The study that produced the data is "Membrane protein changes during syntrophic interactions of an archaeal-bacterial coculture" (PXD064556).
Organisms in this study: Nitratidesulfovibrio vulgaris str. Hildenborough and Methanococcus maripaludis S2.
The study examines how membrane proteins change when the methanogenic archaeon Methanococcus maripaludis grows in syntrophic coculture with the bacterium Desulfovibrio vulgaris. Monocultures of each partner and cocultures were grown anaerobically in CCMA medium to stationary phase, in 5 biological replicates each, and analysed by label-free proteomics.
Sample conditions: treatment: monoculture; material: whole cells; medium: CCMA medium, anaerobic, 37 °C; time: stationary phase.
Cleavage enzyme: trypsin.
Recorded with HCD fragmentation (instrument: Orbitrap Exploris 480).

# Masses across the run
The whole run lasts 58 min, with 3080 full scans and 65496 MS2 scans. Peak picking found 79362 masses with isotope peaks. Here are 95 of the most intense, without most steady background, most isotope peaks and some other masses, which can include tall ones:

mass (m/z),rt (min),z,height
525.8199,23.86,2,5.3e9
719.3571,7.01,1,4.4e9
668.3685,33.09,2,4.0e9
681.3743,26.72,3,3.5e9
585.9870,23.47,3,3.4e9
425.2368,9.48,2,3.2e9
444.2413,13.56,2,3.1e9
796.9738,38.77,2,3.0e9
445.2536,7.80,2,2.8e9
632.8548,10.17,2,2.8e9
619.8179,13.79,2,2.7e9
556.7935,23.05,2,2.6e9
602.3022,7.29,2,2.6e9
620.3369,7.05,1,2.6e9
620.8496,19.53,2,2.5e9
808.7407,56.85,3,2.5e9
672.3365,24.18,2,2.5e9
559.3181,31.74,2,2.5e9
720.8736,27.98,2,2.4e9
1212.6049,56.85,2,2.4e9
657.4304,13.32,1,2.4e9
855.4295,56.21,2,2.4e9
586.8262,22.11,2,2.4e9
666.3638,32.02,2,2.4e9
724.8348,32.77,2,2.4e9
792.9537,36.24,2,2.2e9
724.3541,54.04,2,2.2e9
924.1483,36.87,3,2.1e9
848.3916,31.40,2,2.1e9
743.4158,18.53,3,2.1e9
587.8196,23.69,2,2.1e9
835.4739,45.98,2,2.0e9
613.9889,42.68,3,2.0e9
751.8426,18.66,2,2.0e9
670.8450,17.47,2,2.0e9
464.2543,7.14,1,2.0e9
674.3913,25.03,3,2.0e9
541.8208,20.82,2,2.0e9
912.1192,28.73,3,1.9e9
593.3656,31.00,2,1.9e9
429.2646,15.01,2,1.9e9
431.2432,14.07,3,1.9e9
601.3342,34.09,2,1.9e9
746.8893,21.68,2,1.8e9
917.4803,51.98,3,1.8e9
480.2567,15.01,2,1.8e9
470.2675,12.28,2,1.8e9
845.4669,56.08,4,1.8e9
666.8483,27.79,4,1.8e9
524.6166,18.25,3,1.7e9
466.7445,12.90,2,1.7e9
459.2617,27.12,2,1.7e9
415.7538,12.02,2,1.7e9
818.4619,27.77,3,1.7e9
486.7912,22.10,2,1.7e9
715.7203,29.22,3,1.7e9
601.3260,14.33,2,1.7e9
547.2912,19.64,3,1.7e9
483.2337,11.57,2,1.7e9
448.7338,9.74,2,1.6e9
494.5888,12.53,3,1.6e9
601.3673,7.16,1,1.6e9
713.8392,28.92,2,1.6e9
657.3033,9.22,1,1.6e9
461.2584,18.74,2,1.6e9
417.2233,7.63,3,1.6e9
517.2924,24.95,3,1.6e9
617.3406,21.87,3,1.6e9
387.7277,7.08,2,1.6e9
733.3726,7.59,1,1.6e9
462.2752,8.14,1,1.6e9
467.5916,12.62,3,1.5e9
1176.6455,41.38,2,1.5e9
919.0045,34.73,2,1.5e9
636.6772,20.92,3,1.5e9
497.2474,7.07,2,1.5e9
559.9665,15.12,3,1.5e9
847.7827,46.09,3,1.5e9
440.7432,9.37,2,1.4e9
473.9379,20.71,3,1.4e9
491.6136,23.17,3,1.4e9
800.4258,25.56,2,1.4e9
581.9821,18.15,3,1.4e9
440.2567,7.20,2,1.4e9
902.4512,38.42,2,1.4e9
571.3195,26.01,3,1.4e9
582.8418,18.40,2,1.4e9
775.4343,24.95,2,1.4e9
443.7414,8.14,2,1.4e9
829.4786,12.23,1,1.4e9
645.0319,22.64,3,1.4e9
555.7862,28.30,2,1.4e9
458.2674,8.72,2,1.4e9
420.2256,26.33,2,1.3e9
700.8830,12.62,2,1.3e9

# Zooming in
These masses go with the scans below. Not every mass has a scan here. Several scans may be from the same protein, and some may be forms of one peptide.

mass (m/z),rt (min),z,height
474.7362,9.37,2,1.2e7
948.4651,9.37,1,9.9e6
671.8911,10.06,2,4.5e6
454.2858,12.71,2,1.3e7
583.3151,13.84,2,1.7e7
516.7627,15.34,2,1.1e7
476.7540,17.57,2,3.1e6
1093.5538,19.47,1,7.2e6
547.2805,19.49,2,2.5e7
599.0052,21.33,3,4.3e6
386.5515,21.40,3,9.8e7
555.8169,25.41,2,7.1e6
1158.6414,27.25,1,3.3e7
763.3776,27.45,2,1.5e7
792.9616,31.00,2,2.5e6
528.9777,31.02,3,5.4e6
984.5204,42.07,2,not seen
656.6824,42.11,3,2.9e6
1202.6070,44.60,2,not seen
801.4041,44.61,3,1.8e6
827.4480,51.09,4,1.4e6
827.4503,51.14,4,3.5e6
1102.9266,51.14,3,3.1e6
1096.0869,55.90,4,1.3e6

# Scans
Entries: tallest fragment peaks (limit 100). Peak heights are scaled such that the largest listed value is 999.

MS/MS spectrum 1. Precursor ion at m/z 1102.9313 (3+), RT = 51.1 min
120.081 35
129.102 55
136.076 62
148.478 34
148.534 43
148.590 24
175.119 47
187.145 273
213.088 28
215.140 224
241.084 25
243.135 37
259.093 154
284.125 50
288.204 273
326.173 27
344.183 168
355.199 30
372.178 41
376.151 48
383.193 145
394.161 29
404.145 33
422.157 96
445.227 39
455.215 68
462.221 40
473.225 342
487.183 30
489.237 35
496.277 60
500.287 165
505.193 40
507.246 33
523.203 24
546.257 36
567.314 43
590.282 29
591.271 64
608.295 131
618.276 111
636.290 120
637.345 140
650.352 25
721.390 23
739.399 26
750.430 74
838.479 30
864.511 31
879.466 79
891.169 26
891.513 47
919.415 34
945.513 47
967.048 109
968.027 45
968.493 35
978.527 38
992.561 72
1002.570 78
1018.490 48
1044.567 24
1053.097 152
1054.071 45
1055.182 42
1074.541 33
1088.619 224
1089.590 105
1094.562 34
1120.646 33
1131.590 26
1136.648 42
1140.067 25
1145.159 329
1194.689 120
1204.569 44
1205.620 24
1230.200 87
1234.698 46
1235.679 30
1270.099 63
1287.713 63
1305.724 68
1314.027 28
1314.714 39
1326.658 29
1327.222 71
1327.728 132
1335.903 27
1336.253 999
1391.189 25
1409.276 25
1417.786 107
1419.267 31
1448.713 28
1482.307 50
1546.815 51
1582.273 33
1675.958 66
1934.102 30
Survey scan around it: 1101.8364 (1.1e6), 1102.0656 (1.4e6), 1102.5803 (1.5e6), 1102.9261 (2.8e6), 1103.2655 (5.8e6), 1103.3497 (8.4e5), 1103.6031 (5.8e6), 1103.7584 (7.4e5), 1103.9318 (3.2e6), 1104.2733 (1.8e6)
Peak identities: 175.12 y1 +R, 288.20 y2 +I, 500.29 y4 +PD, 637.35 y5 +H, 750.43 y6 +I, 879.47 y7 +E, 992.56 y8 +L, 1120.65 y9 +K, 1234.70 y10 +N, 1305.72 y11 +A, 1675.96 y15, 838.48 y15(2+), 967.05 y18(2+) +GTV, 1002.57 y19(2+) +A, 1053.10 y20(2+) +T, 1088.62 y21(2+) +A, 1145.16 y22(2+) +I, 1194.69 y23(2+) +V, 1230.20 y24(2+) +A, 1287.71 y25(2+) +D, 1336.25 y26(2+) +P, 1417.79 y27(2+) +Y, 1482.31 y28(2+) +E, 1546.82 y29(2+) +E, 215.14 b2 +TL, 344.18 b3 +E, 473.23 b4 +E, 636.29 b5 +Y, 919.42 b8 +PDA, 1018.49 b9 +V, 1044.57 y20-NH3(2+), 1136.65 y22-NH3(2+), 1327.73 y26-NH3(2+), 1409.28 y27-NH3(2+), 326.17 b3-H2O, 455.22 b4-H2O, 618.28 b5-H2O, 1327.22 b26-NH3(2+), 187.15 a2, 445.23 a4, 608.30 a5, 213.09 int PD, 241.08 int EE-H2O, 243.14 int LE, 259.09 int EE, 284.13 int PDA, 372.18 int LEE, 376.15 int YPD, 383.19 int PDAV, 404.15 int EEY-H2O, 422.16 int EEY, 496.28 int PDAVI, 505.19 int EYPD, 567.31 int PDAVIA, 136.08 Y immonium
Proposed peptide: TLEEYPDAVIATAGTVGTVIANKLEIHPDIR (prob. 99%)

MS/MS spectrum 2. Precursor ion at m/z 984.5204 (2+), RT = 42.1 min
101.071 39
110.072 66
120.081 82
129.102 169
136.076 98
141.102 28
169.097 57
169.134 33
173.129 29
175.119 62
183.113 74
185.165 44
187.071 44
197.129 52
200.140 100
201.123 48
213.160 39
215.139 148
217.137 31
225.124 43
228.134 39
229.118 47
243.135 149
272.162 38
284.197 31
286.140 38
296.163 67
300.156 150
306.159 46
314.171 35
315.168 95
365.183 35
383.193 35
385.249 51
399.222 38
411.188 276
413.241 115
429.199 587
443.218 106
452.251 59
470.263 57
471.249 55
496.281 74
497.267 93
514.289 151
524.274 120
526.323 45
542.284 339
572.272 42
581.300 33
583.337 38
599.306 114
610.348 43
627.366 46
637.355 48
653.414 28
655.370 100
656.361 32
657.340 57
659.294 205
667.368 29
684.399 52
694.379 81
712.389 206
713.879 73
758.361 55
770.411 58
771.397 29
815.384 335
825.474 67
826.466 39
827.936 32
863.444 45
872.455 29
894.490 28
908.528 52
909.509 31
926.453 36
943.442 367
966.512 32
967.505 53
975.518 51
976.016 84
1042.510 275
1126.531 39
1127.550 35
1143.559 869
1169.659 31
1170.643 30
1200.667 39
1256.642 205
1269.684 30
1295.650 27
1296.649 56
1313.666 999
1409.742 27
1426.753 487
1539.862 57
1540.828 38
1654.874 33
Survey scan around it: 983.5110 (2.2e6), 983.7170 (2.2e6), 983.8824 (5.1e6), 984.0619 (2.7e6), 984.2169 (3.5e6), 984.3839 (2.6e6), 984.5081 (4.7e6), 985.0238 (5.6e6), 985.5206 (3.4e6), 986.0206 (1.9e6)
Peak identities: 175.12 y1 +R, 306.16 y2 +M, 443.22 y3 +H, 659.29 y5 +SE, 758.36 y6 +V, 815.38 y7 +G, 943.44 y8 +Q, 1042.51 y9 +V, 1143.56 y10 +T, 1256.64 y11 +I, 1313.67 y12 +G, 657.34 y12(2+), 1426.75 y13 +L, 713.88 y13(2+), 770.41 y14(2+) +I, 1654.87 y15 +D, 827.94 y15(2+), 863.44 y16(2+) +A, 243.14 b2 +EI, 314.17 b3 +A, 429.20 b4 +D, 542.28 b5 +I, 655.37 b6 +L, 712.39 b7 +G, 825.47 b8 +I, 1126.53 y10-NH3, 1295.65 y12-H2O, 1296.65 y12-NH3, 225.12 b2-H2O, 296.16 b3-H2O, 411.19 b4-H2O, 524.27 b5-H2O, 637.36 b6-H2O, 694.38 b7-H2O, 215.14 a2, 514.29 a5, 684.40 a7, 975.52 precursor-H2O(2+), 173.13 int TV-CO, 183.11 int TV-H2O, 187.07 int AD, 200.14 int VQ-CO, 201.12 int TV, 228.13 int VQ, 229.12 int DI, 272.16 int GIT, 284.20 int ILG, 300.16 int IAD, 399.22 int DILG, 413.24 int IADI, 101.07 Q immonium, 110.07 H immonium, 976.02 precursor-H2O(2+) 13C
Proposed peptide: EIADILGITVQGVSEHMR (prob. 99%)

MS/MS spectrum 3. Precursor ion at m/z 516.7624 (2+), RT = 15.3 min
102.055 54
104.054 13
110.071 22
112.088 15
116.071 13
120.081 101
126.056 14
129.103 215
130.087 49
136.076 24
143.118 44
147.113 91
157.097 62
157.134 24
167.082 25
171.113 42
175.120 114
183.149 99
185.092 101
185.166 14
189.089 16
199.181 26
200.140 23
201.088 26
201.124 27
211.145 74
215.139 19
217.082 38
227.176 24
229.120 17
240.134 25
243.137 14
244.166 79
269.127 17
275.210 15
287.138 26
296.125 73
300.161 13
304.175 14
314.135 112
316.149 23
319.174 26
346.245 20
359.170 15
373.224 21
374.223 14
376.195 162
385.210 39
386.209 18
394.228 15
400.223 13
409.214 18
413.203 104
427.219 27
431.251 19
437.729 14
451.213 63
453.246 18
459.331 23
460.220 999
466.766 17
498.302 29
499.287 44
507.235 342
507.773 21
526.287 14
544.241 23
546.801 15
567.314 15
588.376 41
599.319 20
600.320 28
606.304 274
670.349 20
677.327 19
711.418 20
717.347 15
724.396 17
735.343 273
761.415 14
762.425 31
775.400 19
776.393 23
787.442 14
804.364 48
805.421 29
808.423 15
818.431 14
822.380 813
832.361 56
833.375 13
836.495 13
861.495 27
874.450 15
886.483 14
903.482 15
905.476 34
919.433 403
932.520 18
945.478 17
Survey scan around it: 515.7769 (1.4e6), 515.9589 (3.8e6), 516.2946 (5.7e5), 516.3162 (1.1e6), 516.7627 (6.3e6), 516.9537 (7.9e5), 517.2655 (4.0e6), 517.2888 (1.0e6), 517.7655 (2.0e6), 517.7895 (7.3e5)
Peak identities: 175.12 y1 +R, 319.17 y3 +GS, 376.20 y4 +G, 507.24 y5 +M, 606.30 y6 +V, 735.34 y7 +E, 822.38 y8 +S, 919.43 y9 +P, 460.22 y9(2+), 211.15 b2 +IP, 427.22 b4 +SE, 526.29 b5 +V, 359.17 y4-NH3, 804.36 y8-H2O, 451.21 y9-H2O(2+), 183.15 a2, 157.10 int PS-CO, 167.08 int PS-H2O, 185.09 int PS, 189.09 int SE-CO, 201.12 int EV-CO, 217.08 int SE, 229.12 int EV, 296.13 int PSE-H2O, 314.14 int PSE, 316.15 int SEV, 413.20 int PSEV, 544.24 int PSEVM, 102.06 E immonium, 104.05 M immonium, 112.09 R-NH3 immonium
Proposed peptide: IPSEVMGGSR (prob. 99%)

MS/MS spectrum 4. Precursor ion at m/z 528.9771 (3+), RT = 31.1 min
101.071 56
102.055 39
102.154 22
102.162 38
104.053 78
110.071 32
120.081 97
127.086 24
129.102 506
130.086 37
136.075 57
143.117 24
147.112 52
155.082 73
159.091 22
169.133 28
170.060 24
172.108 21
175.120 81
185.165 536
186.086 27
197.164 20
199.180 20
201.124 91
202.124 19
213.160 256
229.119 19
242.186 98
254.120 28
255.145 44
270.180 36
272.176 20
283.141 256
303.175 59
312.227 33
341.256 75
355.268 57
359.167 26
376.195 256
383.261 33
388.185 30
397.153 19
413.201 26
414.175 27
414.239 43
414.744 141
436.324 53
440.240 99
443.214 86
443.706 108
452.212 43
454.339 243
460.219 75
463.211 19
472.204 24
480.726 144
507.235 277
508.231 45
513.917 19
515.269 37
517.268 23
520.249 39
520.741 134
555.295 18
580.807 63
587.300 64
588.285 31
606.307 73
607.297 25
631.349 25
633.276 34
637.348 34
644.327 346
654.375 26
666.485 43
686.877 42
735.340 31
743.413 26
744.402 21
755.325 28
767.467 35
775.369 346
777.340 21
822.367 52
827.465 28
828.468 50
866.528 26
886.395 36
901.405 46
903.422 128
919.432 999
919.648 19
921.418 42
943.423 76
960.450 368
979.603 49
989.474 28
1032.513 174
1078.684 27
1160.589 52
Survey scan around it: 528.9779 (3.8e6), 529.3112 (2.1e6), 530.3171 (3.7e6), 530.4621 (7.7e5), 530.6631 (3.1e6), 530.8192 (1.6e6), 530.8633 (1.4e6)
Relative to scan 3, this peptide measures about 552.40 Da heavier. The peaks in common include that scan's y1, y4, y5, y6, y7, y8, y9 and y9(2+). Shifted by that mass: scan 3's b4 to 979.60 (b9 here), b5 to 1078.68 (b10 here).
Peak identities: 175.12 y1 +R, 376.20 y4 +GGS, 507.24 y5 +M, 254.12 y5(2+), 606.31 y6 +V, 735.34 y7 +E, 822.37 y8 +S, 919.43 y9 +P, 460.22 y9(2+), 1032.51 y10 +I, 1160.59 y11 +K, 580.81 y11(2+), 637.35 y12(2+) +L, 686.88 y13(2+) +V, 743.41 y14(2+) +I, 213.16 b2 +VI, 312.23 b3 +V, 666.49 b6 +LKI, 979.60 b9 +PSE, 1078.68 b10 +V, 359.17 y4-NH3, 588.29 y6-H2O, 901.41 y9-H2O, 185.17 a2, 341.26 int VLK, 355.27 int LKI, 413.20 int PSEV, 454.34 int IVLK, 102.06 E immonium, 104.05 M immonium
Proposed peptide: VIVLKIPSEVMGGSR (prob. 99%)

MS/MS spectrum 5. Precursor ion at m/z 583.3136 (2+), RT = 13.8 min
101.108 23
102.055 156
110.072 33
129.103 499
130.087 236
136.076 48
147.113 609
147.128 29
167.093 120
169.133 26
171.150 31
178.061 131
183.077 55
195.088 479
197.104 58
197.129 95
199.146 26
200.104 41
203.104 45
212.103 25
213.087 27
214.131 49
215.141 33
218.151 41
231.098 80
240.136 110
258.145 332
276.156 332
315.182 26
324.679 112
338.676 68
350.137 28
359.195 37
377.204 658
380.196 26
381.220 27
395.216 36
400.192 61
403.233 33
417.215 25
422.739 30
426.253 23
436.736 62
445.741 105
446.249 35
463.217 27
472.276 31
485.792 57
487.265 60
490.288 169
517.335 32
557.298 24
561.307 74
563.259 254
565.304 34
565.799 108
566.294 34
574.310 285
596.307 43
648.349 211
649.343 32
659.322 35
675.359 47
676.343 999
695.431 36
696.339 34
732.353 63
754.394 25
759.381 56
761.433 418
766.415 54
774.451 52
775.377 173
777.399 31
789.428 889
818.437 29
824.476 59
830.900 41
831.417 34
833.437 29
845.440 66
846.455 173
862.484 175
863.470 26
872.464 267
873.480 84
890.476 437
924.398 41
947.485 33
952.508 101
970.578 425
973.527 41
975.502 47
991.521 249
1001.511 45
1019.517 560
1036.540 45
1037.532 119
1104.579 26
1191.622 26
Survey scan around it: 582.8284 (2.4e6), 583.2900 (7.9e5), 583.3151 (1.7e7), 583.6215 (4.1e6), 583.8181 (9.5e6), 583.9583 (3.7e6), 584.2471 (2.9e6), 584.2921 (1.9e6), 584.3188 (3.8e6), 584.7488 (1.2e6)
Peak identities: 147.11 y1 +K, 276.16 y2 +E, 377.20 y3 +T, 490.29 y4 +I, 952.51 y8, 214.13 b2 +GR, 400.19 b4 +GE, 563.26 b5 +Y, 676.34 b6 +I, 338.68 b6(2+), 789.43 b7 +I, 395.22 b7(2+), 890.48 b8 +T, 445.74 b8(2+), 1019.52 b9 +E, 129.10 y1-H2O, 130.09 y1-NH3, 258.15 y2-H2O, 359.20 y3-H2O, 472.28 y4-H2O, 197.10 b2-NH3, 659.32 b6-NH3, 872.46 b8-H2O, 436.74 b8-H2O(2+), 1001.51 b9-H2O, 648.35 a6, 761.43 a7, 862.48 a8, 991.52 a9, 574.31 precursor-H2O(2+), 197.13 int IT-H2O, 203.10 int TE-CO, 213.09 int TE-H2O, 215.14 int IT, 231.10 int TE, 350.14 int GEY, 463.22 int GEYI, 101.11 K immonium, 102.06 E immonium, 136.08 Y immonium
Proposed peptide: GRGEYIITEK (prob. 50%); or GRGEYLITEK (prob. 50%)
The sequence fits with Ile and with Leu.
Probably mixed in: AQGTAESMKIEAEGQAK, 3+, precursor 583.62. Ions: 200.10 b2, 218.15 y2, 403.23 y4, 732.35 y7, 845.44 y8, 973.53 y9, 1104.58 y10

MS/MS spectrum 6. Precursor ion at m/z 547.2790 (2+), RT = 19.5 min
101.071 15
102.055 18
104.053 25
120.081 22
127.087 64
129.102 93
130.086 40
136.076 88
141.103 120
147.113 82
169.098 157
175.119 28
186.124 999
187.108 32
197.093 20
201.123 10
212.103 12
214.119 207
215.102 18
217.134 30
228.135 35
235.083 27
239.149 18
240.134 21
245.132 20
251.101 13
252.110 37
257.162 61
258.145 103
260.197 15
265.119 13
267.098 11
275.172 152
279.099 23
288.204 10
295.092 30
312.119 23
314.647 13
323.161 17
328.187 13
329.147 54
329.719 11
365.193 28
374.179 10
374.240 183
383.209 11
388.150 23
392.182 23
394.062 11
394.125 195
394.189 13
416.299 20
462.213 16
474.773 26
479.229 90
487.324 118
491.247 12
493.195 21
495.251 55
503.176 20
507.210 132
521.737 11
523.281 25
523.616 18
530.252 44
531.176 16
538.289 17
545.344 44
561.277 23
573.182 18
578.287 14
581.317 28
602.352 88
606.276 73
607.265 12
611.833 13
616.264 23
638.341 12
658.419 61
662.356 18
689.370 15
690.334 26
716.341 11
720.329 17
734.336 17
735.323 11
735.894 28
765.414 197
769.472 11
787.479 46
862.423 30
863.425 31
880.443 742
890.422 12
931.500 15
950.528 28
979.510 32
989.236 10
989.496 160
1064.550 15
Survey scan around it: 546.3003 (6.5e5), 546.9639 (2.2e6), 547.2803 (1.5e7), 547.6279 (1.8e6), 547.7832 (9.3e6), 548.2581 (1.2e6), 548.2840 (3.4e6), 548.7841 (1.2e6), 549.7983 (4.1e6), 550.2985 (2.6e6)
Peak identities: 147.11 y1 +K, 275.17 y2 +Q, 374.24 y3 +V, 487.32 y4 +I, 602.35 y5 +D, 765.41 y6 +Y, 383.21 y6(2+), 880.44 y7 +D, 979.51 y8 +V, 214.12 b2 +NV, 329.15 b3 +D, 129.10 y1-H2O, 130.09 y1-NH3, 257.16 y2-H2O, 258.15 y2-NH3, 197.09 b2-NH3, 312.12 b3-NH3, 186.12 a2, 187.11 int VD-CO, 215.10 int VD, 228.14 int VQ, 251.10 int DY-CO, 279.10 int DY, 328.19 int DIV, 392.18 int YDI, 394.13 int DYD, 491.25 int YDIV, 493.20 int VDYD, 507.21 int DYDI, 101.07 Q immonium, 136.08 Y immonium
Proposed peptide: NVDYDIVQK (prob. 99%)
Probably mixed in: NHLNPNYELEKLR, 3+, precursor 547.29. Ions: 175.12 y1, 252.11 b2, 288.20 y2, 365.19 b3, 416.30 y3, 545.34 y4, 690.33 b6, 950.53 y7

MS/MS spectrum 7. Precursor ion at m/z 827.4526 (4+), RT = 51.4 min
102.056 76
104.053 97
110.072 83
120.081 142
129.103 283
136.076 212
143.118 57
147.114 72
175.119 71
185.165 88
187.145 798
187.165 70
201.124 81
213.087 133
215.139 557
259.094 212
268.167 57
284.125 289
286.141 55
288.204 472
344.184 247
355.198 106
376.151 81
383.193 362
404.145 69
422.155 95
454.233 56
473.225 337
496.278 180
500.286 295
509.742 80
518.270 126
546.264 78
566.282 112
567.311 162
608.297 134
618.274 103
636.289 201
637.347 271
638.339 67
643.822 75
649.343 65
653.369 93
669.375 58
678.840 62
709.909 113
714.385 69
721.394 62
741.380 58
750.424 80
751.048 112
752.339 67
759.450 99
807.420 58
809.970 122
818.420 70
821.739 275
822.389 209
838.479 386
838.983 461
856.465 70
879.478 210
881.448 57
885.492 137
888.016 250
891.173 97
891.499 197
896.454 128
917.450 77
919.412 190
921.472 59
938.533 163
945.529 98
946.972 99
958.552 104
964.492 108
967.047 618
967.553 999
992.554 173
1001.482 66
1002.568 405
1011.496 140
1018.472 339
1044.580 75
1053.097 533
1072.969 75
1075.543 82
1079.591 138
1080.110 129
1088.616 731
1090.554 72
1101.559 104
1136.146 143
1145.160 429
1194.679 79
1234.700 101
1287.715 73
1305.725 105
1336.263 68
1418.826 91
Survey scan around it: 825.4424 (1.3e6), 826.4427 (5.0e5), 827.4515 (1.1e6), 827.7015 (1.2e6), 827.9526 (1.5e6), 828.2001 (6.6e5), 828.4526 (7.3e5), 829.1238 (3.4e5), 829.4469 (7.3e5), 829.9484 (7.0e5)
The same neutral mass as scan 1, in a different charge state and at about the same time. Shared peaks include scan 1's y18(2+), y19(2+), y20(2+), y21(2+), y22(2+), y23(2+), y25(2+) and y26(2+).
Peak identities: 175.12 y1 +R, 288.20 y2 +I, 500.29 y4 +PD, 637.35 y5 +H, 750.42 y6 +I, 879.48 y7 +E, 992.55 y8 +L, 1234.70 y10 +NK, 1305.73 y11 +A, 653.37 y11(2+), 1418.83 y12 +I, 709.91 y12(2+), 759.45 y13(2+) +V, 809.97 y14(2+) +T, 838.48 y15(2+) +G, 888.02 y16(2+) +V, 938.53 y17(2+) +T, 967.05 y18(2+) +G, 1002.57 y19(2+) +A, 1053.10 y20(2+) +T, 1088.62 y21(2+) +A, 1145.16 y22(2+) +I, 1194.68 y23(2+) +V, 1287.72 y25(2+) +DA, 1336.26 y26(2+) +P, 891.17 y26(3+), 945.53 y27(3+) +Y, 215.14 b2 +TL, 344.18 b3 +E, 473.23 b4 +E, 636.29 b5 +Y, 919.41 b8 +PDA, 1018.47 b9 +V, 958.55 y18-NH3(2+), 1044.58 y20-NH3(2+), 1079.59 y21-H2O(2+), 1080.11 y21-NH3(2+), 1136.15 y22-H2O(2+), 618.27 b5-H2O, 187.15 a2, 608.30 a5, 201.12 int TV, 213.09 int PD, 259.09 int EE, 284.13 int PDA, 286.14 int DAV, 376.15 int YPD, 383.19 int PDAV, 404.15 int EEY-H2O, 422.16 int EEY, 496.28 int PDAVI, 567.31 int PDAVIA, 102.06 E immonium, 110.07 H immonium, 136.08 Y immonium, 838.98 y15(2+) 13C, 891.50 y26(3+) 13C, 967.55 y18(2+) 13C
Proposed peptide: TLEEYPDAVIATAGTVGTVIANKLEIHPDIR (prob. 99%)

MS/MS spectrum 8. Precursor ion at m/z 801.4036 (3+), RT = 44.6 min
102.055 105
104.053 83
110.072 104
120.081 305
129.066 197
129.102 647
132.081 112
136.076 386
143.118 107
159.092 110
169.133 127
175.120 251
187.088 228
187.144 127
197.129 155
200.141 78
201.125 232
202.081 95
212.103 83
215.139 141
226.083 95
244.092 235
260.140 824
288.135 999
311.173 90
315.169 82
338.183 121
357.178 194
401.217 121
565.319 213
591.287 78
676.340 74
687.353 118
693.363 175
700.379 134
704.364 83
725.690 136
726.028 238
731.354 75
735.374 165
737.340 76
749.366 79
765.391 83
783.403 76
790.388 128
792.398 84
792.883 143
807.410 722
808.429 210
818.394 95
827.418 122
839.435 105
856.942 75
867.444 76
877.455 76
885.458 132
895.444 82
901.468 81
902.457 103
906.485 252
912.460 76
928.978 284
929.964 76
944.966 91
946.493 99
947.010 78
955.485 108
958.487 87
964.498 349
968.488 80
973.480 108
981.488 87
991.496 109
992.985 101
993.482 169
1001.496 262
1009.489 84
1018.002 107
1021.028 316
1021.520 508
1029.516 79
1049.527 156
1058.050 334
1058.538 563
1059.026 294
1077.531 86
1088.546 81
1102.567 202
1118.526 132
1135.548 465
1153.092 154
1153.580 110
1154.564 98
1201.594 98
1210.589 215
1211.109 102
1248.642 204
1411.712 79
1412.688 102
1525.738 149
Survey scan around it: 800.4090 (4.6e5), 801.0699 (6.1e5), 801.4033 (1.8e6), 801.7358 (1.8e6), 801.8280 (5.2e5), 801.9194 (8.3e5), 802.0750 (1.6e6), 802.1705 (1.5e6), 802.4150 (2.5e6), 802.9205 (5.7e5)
Peak identities: 175.12 y1 +R, 338.18 y2 +Y, 565.32 y4 +NL, 693.36 y5 +Q, 807.41 y6 +N, 906.49 y7 +V, 1021.52 y8 +D, 1135.55 y9 +N, 1248.64 y10 +L, 1411.71 y11 +Y, 1525.74 y12 +N, 827.42 y13(2+) +K, 1001.50 y16(2+) +SNF, 1058.05 y17(2+) +I, 288.14 b2 +TW, 401.22 b3 +I, 749.37 b6 +SNF, 877.46 b7 +K, 991.50 b8 +N, 1154.56 b9 +Y, 676.34 y5-NH3, 790.39 y6-NH3, 1118.53 y9-NH3, 992.99 y16-NH3(2+), 1049.53 y17-NH3(2+), 731.35 b6-H2O, 973.48 b8-H2O, 260.14 a2, 1201.59 precursor(2+), 201.13 int IS, 202.08 int SN, 315.17 int ISN, 120.08 F immonium, 136.08 Y immonium, 159.09 W immonium, 993.48 y16-NH3(2+) 13C
Proposed peptide: TWISNFKNYLNDVNQNLYR (prob. 99%)

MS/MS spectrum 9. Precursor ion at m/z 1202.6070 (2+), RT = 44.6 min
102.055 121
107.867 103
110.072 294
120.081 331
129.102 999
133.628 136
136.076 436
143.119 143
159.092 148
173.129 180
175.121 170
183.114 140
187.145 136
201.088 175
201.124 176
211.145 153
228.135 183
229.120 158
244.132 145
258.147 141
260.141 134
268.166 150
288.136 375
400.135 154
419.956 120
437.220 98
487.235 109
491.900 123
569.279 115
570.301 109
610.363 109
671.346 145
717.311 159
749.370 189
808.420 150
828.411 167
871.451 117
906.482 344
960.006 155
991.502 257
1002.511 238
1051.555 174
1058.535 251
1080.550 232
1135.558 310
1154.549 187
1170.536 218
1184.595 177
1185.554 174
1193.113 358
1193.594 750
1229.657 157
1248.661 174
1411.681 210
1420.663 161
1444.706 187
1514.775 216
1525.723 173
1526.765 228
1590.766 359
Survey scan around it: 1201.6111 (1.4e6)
Peak identities: 175.12 y1 +R, 906.48 y7, 1135.56 y9 +ND, 1411.68 y11 +YL, 1525.72 y12 +N, 288.14 b2 +TW, 749.37 b6, 991.50 b8 +KN, 1154.55 b9 +Y, 569.28 b9-NH3(2+), 260.14 a2, 120.08 F immonium, 136.08 Y immonium, 159.09 W immonium
Proposed peptide: TWISNFKNYLNDVNQNLYR picked at isotope +2 (prob. 90%)

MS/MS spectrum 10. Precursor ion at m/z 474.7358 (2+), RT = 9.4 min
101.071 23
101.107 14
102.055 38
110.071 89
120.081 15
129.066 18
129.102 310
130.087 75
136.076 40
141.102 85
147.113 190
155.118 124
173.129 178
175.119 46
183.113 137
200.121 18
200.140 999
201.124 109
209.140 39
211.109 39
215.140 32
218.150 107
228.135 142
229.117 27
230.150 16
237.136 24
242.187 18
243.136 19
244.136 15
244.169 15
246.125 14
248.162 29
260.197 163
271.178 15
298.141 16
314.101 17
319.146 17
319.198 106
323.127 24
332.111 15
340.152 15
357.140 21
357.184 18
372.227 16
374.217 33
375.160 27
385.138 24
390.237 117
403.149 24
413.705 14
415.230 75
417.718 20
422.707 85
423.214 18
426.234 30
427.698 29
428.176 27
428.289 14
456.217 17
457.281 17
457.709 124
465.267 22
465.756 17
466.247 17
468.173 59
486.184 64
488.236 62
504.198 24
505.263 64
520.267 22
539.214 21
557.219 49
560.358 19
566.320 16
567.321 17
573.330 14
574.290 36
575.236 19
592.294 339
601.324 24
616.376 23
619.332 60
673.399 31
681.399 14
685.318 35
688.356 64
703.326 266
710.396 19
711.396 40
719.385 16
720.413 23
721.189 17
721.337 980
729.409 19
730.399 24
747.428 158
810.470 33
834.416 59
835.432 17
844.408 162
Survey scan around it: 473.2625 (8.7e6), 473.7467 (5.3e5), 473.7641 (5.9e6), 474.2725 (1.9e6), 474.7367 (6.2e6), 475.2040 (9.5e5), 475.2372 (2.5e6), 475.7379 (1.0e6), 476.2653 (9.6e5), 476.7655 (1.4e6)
Peak identities: 147.11 y1 +K, 218.15 y2 +A, 319.20 y3 +T, 390.24 y4 +A, 505.26 y5 +D, 592.29 y6 +S, 721.34 y7 +E, 834.42 y8 +I, 417.72 y8(2+), 228.14 b2 +NI, 129.10 y1-H2O, 130.09 y1-NH3, 201.12 y2-NH3, 372.23 y4-H2O, 488.24 y5-NH3, 574.29 y6-H2O, 703.33 y7-H2O, 211.11 b2-NH3, 340.15 b3-NH3, 200.14 a2, 215.14 int IE-CO, 243.14 int IE, 314.10 int ESD-H2O, 332.11 int ESD, 403.15 int ESDA, 101.11 K immonium, 102.06 E immonium
Proposed peptide: NIESDATAK (prob. 99%)

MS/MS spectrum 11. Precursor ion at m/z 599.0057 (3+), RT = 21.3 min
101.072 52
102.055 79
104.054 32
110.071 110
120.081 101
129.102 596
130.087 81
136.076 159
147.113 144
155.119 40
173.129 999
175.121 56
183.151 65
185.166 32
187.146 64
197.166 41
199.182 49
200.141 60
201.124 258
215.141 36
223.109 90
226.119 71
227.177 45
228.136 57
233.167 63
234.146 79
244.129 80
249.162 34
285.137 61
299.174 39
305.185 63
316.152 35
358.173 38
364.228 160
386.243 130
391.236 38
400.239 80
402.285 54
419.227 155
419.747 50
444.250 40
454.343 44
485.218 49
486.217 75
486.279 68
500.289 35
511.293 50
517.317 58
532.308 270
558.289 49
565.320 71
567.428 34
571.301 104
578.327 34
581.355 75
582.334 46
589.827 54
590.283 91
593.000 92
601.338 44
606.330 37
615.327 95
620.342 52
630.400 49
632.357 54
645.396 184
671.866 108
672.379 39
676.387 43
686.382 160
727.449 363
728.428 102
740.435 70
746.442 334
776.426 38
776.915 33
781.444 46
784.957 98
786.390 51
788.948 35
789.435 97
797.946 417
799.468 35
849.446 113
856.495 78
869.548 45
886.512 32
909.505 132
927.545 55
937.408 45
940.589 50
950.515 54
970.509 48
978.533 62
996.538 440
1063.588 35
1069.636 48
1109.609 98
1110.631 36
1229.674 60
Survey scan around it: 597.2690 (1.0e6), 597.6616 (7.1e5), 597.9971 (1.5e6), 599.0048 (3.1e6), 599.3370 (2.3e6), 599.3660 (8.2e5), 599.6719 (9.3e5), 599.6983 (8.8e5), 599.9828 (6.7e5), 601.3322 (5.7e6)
Peak identities: 147.11 y1 +K, 234.15 y2 +S, 305.19 y3 +A, 419.23 y4 +N, 532.31 y5 +L, 645.40 y6 +L, 746.44 y7 +T, 909.51 y8 +Y, 996.54 y9 +S, 1109.61 y10 +I, 676.39 y12(2+) +NK, 740.44 y13(2+) +K, 797.95 y14(2+) +D, 565.32 y15(3+) +V, 201.12 b2 +TV, 316.15 b3 +D, 444.25 b4 +K, 558.29 b5 +N, 686.38 b6 +K, 799.47 b7 +I, 400.24 b7(2+), 886.51 b8 +S, 632.36 b11(2+) +YTL, 781.44 b14(2+) +LNA, 129.10 y1-H2O, 130.09 y1-NH3, 728.43 y7-H2O, 978.53 y9-H2O, 788.95 y14-H2O(2+), 789.44 y14-NH3(2+), 391.24 b7-H2O(2+), 173.13 a2, 593.00 precursor-H2O(3+), 187.15 int TL-CO, 199.18 int LL-CO, 200.14 int LN-CO, 215.14 int TL, 227.18 int LL, 228.14 int LN, 244.13 int DK, 299.17 int LNA, 358.17 int DKN, 136.08 Y immonium
Proposed peptide: TVDKNKISYTLLNASK (prob. 99%)

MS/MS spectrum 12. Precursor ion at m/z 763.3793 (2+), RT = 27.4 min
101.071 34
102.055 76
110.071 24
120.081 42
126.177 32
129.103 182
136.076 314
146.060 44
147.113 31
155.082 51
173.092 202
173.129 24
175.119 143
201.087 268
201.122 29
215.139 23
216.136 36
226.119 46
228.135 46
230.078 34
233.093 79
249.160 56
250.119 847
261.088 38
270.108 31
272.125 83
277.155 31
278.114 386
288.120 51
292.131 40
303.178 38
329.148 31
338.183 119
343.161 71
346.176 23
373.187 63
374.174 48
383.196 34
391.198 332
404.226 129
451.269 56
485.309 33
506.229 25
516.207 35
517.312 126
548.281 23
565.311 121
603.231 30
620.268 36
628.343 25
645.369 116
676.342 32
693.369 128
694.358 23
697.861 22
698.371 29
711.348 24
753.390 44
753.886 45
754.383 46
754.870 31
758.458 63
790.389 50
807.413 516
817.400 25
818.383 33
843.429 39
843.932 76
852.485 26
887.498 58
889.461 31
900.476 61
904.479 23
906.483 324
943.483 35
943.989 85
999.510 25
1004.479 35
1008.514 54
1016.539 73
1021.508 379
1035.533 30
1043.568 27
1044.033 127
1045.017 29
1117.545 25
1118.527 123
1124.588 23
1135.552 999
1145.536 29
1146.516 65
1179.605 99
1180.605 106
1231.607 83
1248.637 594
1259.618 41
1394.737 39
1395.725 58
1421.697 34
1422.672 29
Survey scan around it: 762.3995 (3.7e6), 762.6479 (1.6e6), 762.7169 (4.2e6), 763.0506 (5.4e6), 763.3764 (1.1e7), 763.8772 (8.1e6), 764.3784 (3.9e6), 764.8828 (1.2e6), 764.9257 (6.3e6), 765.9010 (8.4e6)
Compared with scan 8, the neutral mass is about 876.44 Da lighter. The peaks in common include scan 8's y2, y4, y5, y6, y7, y8, y9 and y10. Shifted by that mass: scan 8's b9 to 278.11 (b2 here).
Peak identities: 175.12 y1 +R, 338.18 y2 +Y, 451.27 y3 +L, 565.31 y4 +N, 693.37 y5 +Q, 807.41 y6 +N, 906.48 y7 +V, 1021.51 y8 +D, 1135.55 y9 +N, 1248.64 y10 +L, 278.11 b2 +NY, 391.20 b3 +L, 620.27 b5 +ND, 548.28 y4-NH3, 676.34 y5-NH3, 790.39 y6-NH3, 889.46 y7-NH3, 1004.48 y8-NH3, 1117.55 y9-H2O, 1118.53 y9-NH3, 1231.61 y10-NH3, 261.09 b2-NH3, 373.19 b3-H2O, 374.17 b3-NH3, 250.12 a2, 228.14 int LN, 230.08 int ND, 249.16 int YL-CO, 277.16 int YL, 329.15 int NDV, 343.16 int LND, 506.23 int YLND, 101.07 Q immonium, 136.08 Y immonium
Proposed peptide: NYLNDVNQNLYR (prob. 99%)

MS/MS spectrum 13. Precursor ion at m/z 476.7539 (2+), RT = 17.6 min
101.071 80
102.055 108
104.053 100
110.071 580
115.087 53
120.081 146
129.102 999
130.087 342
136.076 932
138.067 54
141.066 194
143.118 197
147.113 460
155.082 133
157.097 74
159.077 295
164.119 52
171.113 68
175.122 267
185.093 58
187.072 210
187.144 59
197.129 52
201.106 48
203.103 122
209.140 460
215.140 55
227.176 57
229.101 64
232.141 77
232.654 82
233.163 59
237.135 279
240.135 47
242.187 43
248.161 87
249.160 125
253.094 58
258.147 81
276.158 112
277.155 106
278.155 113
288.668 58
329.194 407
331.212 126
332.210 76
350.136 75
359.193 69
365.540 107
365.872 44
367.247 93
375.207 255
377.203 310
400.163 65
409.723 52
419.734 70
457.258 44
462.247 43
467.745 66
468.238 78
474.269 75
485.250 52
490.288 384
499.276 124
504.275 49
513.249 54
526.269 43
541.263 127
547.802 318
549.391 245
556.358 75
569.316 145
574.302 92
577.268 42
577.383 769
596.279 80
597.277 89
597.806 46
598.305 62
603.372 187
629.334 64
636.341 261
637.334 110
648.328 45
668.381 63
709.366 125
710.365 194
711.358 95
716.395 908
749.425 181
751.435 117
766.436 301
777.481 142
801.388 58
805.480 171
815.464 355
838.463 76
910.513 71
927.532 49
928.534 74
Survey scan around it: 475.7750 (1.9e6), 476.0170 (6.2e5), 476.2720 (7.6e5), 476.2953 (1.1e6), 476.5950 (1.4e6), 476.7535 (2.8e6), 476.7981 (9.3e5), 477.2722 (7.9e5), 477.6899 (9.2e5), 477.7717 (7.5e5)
Peak identities: 147.11 y1 +K, 276.16 y2 +E, 377.20 y3 +T, 490.29 y4 +I, 603.37 y5 +I, 766.44 y6 +Y, 187.07 b2 +GE, 350.14 b3 +Y, 129.10 y1-H2O, 130.09 y1-NH3, 258.15 y2-H2O, 359.19 y3-H2O, 237.14 y4-NH3(2+), 375.21 y6-NH3(2+), 159.08 a2, 467.75 precursor-H2O(2+), 468.24 precursor-NH3(2+), 102.06 E immonium, 136.08 Y immonium
Proposed peptide: GEYIITEK (prob. 50%); or GEYLITEK (prob. 50%)
The sequence fits with Ile and with Leu.

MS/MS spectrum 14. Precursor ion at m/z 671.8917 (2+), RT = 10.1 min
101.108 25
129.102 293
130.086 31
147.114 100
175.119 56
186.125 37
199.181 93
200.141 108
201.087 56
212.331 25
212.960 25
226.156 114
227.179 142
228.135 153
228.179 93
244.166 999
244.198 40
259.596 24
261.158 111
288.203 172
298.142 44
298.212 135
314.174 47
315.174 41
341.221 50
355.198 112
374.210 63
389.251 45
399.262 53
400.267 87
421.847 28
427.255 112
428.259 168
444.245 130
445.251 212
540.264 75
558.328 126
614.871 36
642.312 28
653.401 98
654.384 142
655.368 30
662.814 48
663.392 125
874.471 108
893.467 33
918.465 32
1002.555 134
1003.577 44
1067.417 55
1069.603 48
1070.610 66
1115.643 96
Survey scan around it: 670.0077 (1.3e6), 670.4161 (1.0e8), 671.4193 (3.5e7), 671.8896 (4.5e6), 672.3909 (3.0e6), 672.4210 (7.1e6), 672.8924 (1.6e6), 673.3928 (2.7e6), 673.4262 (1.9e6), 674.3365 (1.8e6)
Peak identities: 147.11 y1 +K, 261.16 y2 +N, 389.25 y3 +K, 874.47 y7, 1002.56 y8 +K, 1115.64 y9 +I, 558.33 y9(2+), 614.87 y10(2+) +L, 228.14 b2 +NL, 341.22 b3 +I, 129.10 y1-H2O, 130.09 y1-NH3, 200.14 a2, 101.11 K immonium
Proposed peptide: NLIKDEQIKNK (prob. 98%)

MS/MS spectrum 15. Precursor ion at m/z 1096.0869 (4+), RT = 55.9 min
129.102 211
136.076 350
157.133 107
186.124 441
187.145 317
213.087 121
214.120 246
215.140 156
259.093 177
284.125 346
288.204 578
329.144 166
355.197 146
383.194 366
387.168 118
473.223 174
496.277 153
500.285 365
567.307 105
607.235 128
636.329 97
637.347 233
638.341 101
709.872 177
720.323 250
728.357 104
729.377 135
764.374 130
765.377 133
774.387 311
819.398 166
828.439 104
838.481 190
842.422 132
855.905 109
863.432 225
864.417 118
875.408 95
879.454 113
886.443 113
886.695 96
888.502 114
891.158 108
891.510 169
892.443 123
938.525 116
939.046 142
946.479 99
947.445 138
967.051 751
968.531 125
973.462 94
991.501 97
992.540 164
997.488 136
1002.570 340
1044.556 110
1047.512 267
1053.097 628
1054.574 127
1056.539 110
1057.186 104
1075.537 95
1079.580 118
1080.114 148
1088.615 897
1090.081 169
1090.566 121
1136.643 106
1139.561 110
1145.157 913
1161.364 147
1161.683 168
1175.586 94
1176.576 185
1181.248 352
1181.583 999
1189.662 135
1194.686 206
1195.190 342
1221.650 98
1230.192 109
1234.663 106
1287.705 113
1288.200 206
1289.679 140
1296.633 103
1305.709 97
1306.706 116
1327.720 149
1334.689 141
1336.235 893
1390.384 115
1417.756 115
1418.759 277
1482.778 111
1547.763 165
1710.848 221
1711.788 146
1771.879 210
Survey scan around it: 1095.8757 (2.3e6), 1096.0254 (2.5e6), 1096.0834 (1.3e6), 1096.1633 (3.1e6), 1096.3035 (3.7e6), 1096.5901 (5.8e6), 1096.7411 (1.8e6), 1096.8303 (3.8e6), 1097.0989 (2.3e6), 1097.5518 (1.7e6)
Compared with scan 7, the neutral mass is about 1074.54 Da heavier. Shared peaks include that scan's y19(2+), y20(2+), y21(2+), y22(2+), y23(2+), y25(2+), y26(2+) and y26(3+). Moved by the same mass: scan 7's b2 to 1289.68 (b11 here), b4 to 1547.76 (b13 here), b5 to 1710.85 (b14 here).
Peak identities: 288.20 y2 +IR, 500.29 y4 +PD, 637.35 y5 +H, 879.45 y7 +EI, 992.54 y8 +L, 1305.71 y11 +ANK, 838.48 y15(2+), 938.53 y17(2+) +TV, 967.05 y18(2+) +G, 1002.57 y19(2+) +A, 1053.10 y20(2+) +T, 1088.62 y21(2+) +A, 1145.16 y22(2+) +I, 1194.69 y23(2+) +V, 1230.19 y24(2+) +A, 1287.71 y25(2+) +D, 1336.24 y26(2+) +P, 891.16 y26(3+), 1417.76 y27(2+) +Y, 214.12 b2 +NV, 329.14 b3 +D, 607.24 b5 +YD, 720.32 b6 +I, 819.40 b7 +V, 947.45 b8 +Q, 1075.54 b9 +K, 1176.58 b10 +T, 1289.68 b11 +L, 709.87 b12(2+) +E, 1547.76 b13 +E, 774.39 b13(2+), 1710.85 b14 +Y, 855.91 b14(2+), 997.49 b17(2+) +PDA, 1044.56 y20-NH3(2+), 1080.11 y21-NH3(2+), 1136.64 y22-NH3(2+), 1327.72 y26-NH3(2+), 636.33 b11-H2O(2+), 765.38 b13-H2O(2+), 186.12 a2, 187.15 int TL-CO, 213.09 int PD, 215.14 int TL, 259.09 int EE, 284.13 int PDA, 383.19 int PDAV, 473.22 int TLEE, 496.28 int PDAVI, 136.08 Y immonium, 1195.19 y23(2+) 13C, 1288.20 y25(2+) 13C, 1306.71 y11 13C
Proposed peptide: NVDYDIVQKTLEEYPDAVIATAGTVGTVIANKLEIHPDIR (prob. 99%)

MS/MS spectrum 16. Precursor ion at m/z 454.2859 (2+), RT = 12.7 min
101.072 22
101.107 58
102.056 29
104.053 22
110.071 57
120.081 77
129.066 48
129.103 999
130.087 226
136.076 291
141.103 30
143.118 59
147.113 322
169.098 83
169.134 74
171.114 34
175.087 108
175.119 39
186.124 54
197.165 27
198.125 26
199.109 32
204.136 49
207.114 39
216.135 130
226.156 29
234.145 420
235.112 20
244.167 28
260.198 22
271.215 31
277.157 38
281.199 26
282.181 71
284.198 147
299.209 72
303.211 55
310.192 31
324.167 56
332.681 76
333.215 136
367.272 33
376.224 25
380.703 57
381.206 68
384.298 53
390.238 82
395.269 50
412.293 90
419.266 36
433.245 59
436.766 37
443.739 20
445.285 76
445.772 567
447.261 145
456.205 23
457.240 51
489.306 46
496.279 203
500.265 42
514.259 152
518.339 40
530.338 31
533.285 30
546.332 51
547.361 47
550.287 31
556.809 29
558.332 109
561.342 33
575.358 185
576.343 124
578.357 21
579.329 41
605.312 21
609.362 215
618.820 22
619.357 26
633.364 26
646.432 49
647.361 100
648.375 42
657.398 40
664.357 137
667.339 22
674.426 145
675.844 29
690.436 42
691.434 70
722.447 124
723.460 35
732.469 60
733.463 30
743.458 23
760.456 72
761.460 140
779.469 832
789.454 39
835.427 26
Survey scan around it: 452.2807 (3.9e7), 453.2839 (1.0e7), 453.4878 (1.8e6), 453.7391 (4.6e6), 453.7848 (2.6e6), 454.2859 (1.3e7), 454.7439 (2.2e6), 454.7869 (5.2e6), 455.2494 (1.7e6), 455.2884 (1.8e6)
Peak identities: 147.11 y1 +K, 234.15 y2 +S, 333.22 y3 +V, 496.28 y4 +Y, 609.36 y5 +I, 722.45 y6 +I, 779.47 y7 +G, 390.24 y7(2+), 186.12 b2 +KG, 299.21 b3 +I, 412.29 b4 +I, 575.36 b5 +Y, 674.43 b6 +V, 761.46 b7 +S, 129.10 y1-H2O, 130.09 y1-NH3, 216.14 y2-H2O, 169.10 b2-NH3, 281.20 b3-H2O, 282.18 b3-NH3, 395.27 b4-NH3, 558.33 b5-NH3, 657.40 b6-NH3, 101.11 a1, 271.22 a3, 384.30 a4, 547.36 a5, 646.43 a6, 733.46 a7, 445.29 precursor-H2O(2+), 445.77 precursor-NH3(2+), 143.12 int GI-CO, 171.11 int GI, 277.16 int IY, 284.20 int GII, 376.22 int IYV, 447.26 int GIIY, 489.31 int IIYV, 136.08 Y immonium
Proposed peptide: KGIIYVSK (prob. 99%)

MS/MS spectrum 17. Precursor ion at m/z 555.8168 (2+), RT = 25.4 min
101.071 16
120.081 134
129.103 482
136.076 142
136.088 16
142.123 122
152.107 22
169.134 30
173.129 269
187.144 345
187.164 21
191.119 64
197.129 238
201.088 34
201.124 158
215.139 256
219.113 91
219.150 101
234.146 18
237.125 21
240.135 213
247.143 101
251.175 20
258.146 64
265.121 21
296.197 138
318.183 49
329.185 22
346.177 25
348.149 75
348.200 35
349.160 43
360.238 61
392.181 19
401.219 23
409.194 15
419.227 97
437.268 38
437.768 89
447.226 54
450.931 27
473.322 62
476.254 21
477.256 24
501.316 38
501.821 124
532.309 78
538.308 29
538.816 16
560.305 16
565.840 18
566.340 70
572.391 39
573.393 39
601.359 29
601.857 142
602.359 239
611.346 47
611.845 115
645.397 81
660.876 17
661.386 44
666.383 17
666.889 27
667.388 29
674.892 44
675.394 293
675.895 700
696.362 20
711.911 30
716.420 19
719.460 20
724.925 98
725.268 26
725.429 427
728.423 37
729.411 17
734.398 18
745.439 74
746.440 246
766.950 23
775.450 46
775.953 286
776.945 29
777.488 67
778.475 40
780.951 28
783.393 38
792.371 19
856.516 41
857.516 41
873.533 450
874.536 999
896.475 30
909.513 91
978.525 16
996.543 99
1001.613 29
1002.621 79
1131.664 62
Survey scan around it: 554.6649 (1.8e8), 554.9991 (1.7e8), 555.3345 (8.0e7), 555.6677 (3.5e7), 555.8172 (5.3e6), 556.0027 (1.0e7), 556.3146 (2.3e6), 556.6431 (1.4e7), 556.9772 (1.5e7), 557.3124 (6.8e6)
Peak identities: 234.15 y2 +SK, 419.23 y4 +NA, 532.31 y5 +L, 645.40 y6 +L, 746.44 y7 +T, 909.51 y8 +Y, 996.54 y9 +S, 201.12 b2 +IS, 129.10 y1-H2O, 401.22 y4-H2O, 258.15 y5-NH3(2+), 729.41 y7-NH3, 978.53 y9-H2O, 346.18 b3-H2O, 447.23 b4-H2O, 560.31 b5-H2O, 173.13 a2, 136.08 Y immonium
Proposed peptide: ISYTLLNASK picked at isotope +1 (prob. 98%)

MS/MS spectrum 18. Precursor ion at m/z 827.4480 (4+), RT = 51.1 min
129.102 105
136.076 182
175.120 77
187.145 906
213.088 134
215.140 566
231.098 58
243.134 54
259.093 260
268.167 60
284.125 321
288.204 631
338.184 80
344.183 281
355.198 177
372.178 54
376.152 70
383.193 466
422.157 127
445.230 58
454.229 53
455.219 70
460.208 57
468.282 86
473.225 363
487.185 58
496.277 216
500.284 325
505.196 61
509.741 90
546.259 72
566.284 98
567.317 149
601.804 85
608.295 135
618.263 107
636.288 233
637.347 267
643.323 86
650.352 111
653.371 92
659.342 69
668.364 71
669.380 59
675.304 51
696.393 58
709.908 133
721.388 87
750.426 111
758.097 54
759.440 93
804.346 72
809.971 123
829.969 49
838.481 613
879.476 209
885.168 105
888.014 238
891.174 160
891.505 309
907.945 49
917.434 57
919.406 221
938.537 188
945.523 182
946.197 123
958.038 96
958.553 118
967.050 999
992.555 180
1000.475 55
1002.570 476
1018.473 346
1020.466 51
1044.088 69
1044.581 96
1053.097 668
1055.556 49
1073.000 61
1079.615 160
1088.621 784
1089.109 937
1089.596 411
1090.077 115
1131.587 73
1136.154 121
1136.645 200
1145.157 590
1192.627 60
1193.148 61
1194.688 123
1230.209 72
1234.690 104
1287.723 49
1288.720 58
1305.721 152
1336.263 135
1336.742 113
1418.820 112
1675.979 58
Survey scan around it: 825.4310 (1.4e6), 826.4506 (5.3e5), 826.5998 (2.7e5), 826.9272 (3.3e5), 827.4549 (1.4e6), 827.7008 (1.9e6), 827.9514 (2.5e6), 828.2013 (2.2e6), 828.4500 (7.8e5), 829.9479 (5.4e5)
The same neutral mass as scan 1, at another charge and at about the same time. Shared peaks include that scan's y19(2+), y20(2+), y21(2+), y22(2+), y23(2+), y24(2+), y25(2+) and y26(2+).
Peak identities: 175.12 y1 +R, 288.20 y2 +I, 500.28 y4 +PD, 637.35 y5 +H, 750.43 y6 +I, 879.48 y7 +E, 992.56 y8 +L, 1234.69 y10 +NK, 1305.72 y11 +A, 653.37 y11(2+), 1418.82 y12 +I, 709.91 y12(2+), 759.44 y13(2+) +V, 809.97 y14(2+) +T, 1675.98 y15 +G, 838.48 y15(2+), 888.01 y16(2+) +V, 938.54 y17(2+) +T, 967.05 y18(2+) +G, 1002.57 y19(2+) +A, 1053.10 y20(2+) +T, 1088.62 y21(2+) +A, 1145.16 y22(2+) +I, 1194.69 y23(2+) +V, 1230.21 y24(2+) +A, 1287.72 y25(2+) +D, 1336.26 y26(2+) +P, 891.17 y26(3+), 945.52 y27(3+) +Y, 215.14 b2 +TL, 344.18 b3 +E, 473.23 b4 +E, 636.29 b5 +Y, 919.41 b8 +PDA, 1018.47 b9 +V, 1288.72 y11-NH3, 829.97 y15-NH3(2+), 958.04 y18-H2O(2+), 958.55 y18-NH3(2+), 1044.09 y20-H2O(2+), 1044.58 y20-NH3(2+), 1079.62 y21-H2O(2+), 1136.15 y22-H2O(2+), 1136.65 y22-NH3(2+), 455.22 b4-H2O, 1000.48 b9-H2O, 187.15 a2, 445.23 a4, 608.30 a5, 213.09 int PD, 231.10 int EE-CO, 243.13 int LE, 259.09 int EE, 284.13 int PDA, 372.18 int LEE, 376.15 int YPD, 383.19 int PDAV, 422.16 int EEY, 496.28 int PDAVI, 505.20 int EYPD, 567.32 int PDAVIA, 136.08 Y immonium, 891.51 y26(3+) 13C
Proposed peptide: TLEEYPDAVIATAGTVGTVIANKLEIHPDIR (prob. 99%)

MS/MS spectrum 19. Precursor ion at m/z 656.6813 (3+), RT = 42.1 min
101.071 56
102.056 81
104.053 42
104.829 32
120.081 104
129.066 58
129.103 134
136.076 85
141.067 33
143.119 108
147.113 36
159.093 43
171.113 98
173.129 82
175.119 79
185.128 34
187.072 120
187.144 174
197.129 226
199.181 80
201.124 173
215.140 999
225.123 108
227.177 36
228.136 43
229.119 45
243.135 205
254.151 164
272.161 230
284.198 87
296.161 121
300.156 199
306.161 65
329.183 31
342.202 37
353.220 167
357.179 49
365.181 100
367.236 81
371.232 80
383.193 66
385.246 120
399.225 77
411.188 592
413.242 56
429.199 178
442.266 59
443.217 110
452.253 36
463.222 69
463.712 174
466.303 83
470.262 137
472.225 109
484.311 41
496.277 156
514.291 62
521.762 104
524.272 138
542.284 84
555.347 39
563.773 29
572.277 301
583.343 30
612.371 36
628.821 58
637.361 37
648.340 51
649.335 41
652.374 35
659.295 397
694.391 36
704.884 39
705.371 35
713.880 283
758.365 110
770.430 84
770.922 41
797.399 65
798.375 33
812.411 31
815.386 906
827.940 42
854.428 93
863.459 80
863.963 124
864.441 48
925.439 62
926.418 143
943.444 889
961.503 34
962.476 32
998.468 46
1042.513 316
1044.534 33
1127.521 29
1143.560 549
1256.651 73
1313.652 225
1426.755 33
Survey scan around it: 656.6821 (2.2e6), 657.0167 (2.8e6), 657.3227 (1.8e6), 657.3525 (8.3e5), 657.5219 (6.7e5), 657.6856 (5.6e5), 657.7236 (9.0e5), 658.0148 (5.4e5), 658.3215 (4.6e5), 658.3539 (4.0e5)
The same neutral mass as scan 2, in a different charge state and at about the same time. The peaks in common include that scan's y9, y10, y11, y12, y13, y13(2+), y15(2+) and y16(2+).
Peak identities: 175.12 y1 +R, 306.16 y2 +M, 443.22 y3 +H, 659.30 y5 +SE, 758.37 y6 +V, 815.39 y7 +G, 943.44 y8 +Q, 472.23 y8(2+), 1042.51 y9 +V, 521.76 y9(2+), 1143.56 y10 +T, 572.28 y10(2+), 1256.65 y11 +I, 628.82 y11(2+), 1313.65 y12 +G, 1426.76 y13 +L, 713.88 y13(2+), 770.43 y14(2+) +I, 827.94 y15(2+) +D, 863.46 y16(2+) +A, 243.14 b2 +EI, 429.20 b4 +AD, 542.28 b5 +I, 925.44 y8-H2O, 926.42 y8-NH3, 463.22 y8-H2O(2+), 463.71 y8-NH3(2+), 563.77 y10-NH3(2+), 648.34 y12-H2O(2+), 704.88 y13-H2O(2+), 705.37 y13-NH3(2+), 225.12 b2-H2O, 296.16 b3-H2O, 411.19 b4-H2O, 524.27 b5-H2O, 637.36 b6-H2O, 102.06 a1, 215.14 a2, 514.29 a5, 143.12 int LG-CO, 171.11 int LG, 173.13 int TV-CO, 185.13 int IA, 187.07 int AD, 199.18 int IL-CO, 201.12 int TV, 227.18 int IL, 228.14 int VQ, 229.12 int DI, 254.15 int GIT-H2O, 272.16 int GIT, 284.20 int ILG, 300.16 int IAD, 329.18 int TVQ, 342.20 int DIL, 371.23 int GITV, 385.25 int LGIT, 399.23 int DILG, 413.24 int IADI, 442.27 int ITVQ, 101.07 Q immonium, 104.05 M immonium, 863.96 y16(2+) 13C
Proposed peptide: EIADILGITVQGVSEHMR (prob. 99%)

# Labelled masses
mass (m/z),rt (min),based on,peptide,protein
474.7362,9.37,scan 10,NIESDATAK,Conserved hypothetical archaeal protein (Q6LYD9)
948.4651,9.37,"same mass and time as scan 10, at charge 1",NIESDATAK,Conserved hypothetical archaeal protein (Q6LYD9)
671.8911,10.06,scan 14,NLIKDEQIKNK,Conserved hypothetical archaeal protein (Q6LYD9)
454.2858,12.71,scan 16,KGIIYVSK,Conserved hypothetical archaeal protein (Q6LYD9)
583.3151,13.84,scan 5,GRGEYIITEK (I or L uncertain),Conserved hypothetical archaeal protein (Q6LYD9)
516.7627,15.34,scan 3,IPSEVMGGSR,Conserved hypothetical archaeal protein (Q6LYD9)
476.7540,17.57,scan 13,GEYIITEK (I or L uncertain),Conserved hypothetical archaeal protein (Q6LYD9)
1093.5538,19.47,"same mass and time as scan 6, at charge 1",NVDYDIVQK,Conserved hypothetical archaeal protein (Q6LYD9)
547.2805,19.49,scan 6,NVDYDIVQK,Conserved hypothetical archaeal protein (Q6LYD9)
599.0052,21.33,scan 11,TVDKNKISYTLLNASK,Conserved hypothetical archaeal protein (Q6LYD9)
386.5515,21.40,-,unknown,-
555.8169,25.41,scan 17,ISYTLLNASK picked at isotope +1,Conserved hypothetical archaeal protein (Q6LYD9)
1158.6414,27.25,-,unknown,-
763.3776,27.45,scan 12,NYLNDVNQNLYR,Conserved hypothetical archaeal protein (Q6LYD9)
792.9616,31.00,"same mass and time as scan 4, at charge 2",VIVLKIPSEVMGGSR,Conserved hypothetical archaeal protein (Q6LYD9)
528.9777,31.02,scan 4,VIVLKIPSEVMGGSR,Conserved hypothetical archaeal protein (Q6LYD9)
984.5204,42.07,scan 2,EIADILGITVQGVSEHMR,Conserved hypothetical archaeal protein (Q6LYD9)
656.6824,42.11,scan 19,EIADILGITVQGVSEHMR,Conserved hypothetical archaeal protein (Q6LYD9)
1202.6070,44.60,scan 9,TWISNFKNYLNDVNQNLYR picked at isotope +2,Conserved hypothetical archaeal protein (Q6LYD9)
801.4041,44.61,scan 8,TWISNFKNYLNDVNQNLYR,Conserved hypothetical archaeal protein (Q6LYD9)
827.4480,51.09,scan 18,TLEEYPDAVIATAGTVGTVIANKLEIHPDIR,Conserved hypothetical archaeal protein (Q6LYD9)
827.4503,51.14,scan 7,TLEEYPDAVIATAGTVGTVIANKLEIHPDIR,Conserved hypothetical archaeal protein (Q6LYD9)
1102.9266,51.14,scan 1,TLEEYPDAVIATAGTVGTVIANKLEIHPDIR,Conserved hypothetical archaeal protein (Q6LYD9)
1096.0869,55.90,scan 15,NVDYDIVQKTLEEYPDAVIATAGTVGTVIANKLEIHPDIR,Conserved hypothetical archaeal protein (Q6LYD9)

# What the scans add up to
- Scans 1, 2, 3, 4, 5, 6, 7, 8, 9, 10, 11, 12, 13, 14, 15, 16, 17, 18 and 19: 15 peptides of Conserved hypothetical archaeal protein (MMP1052, Q6LYD9). These scans cover residues 26-64, 71-89, 114-130, 157-211 and 243-258 of its 264 residues.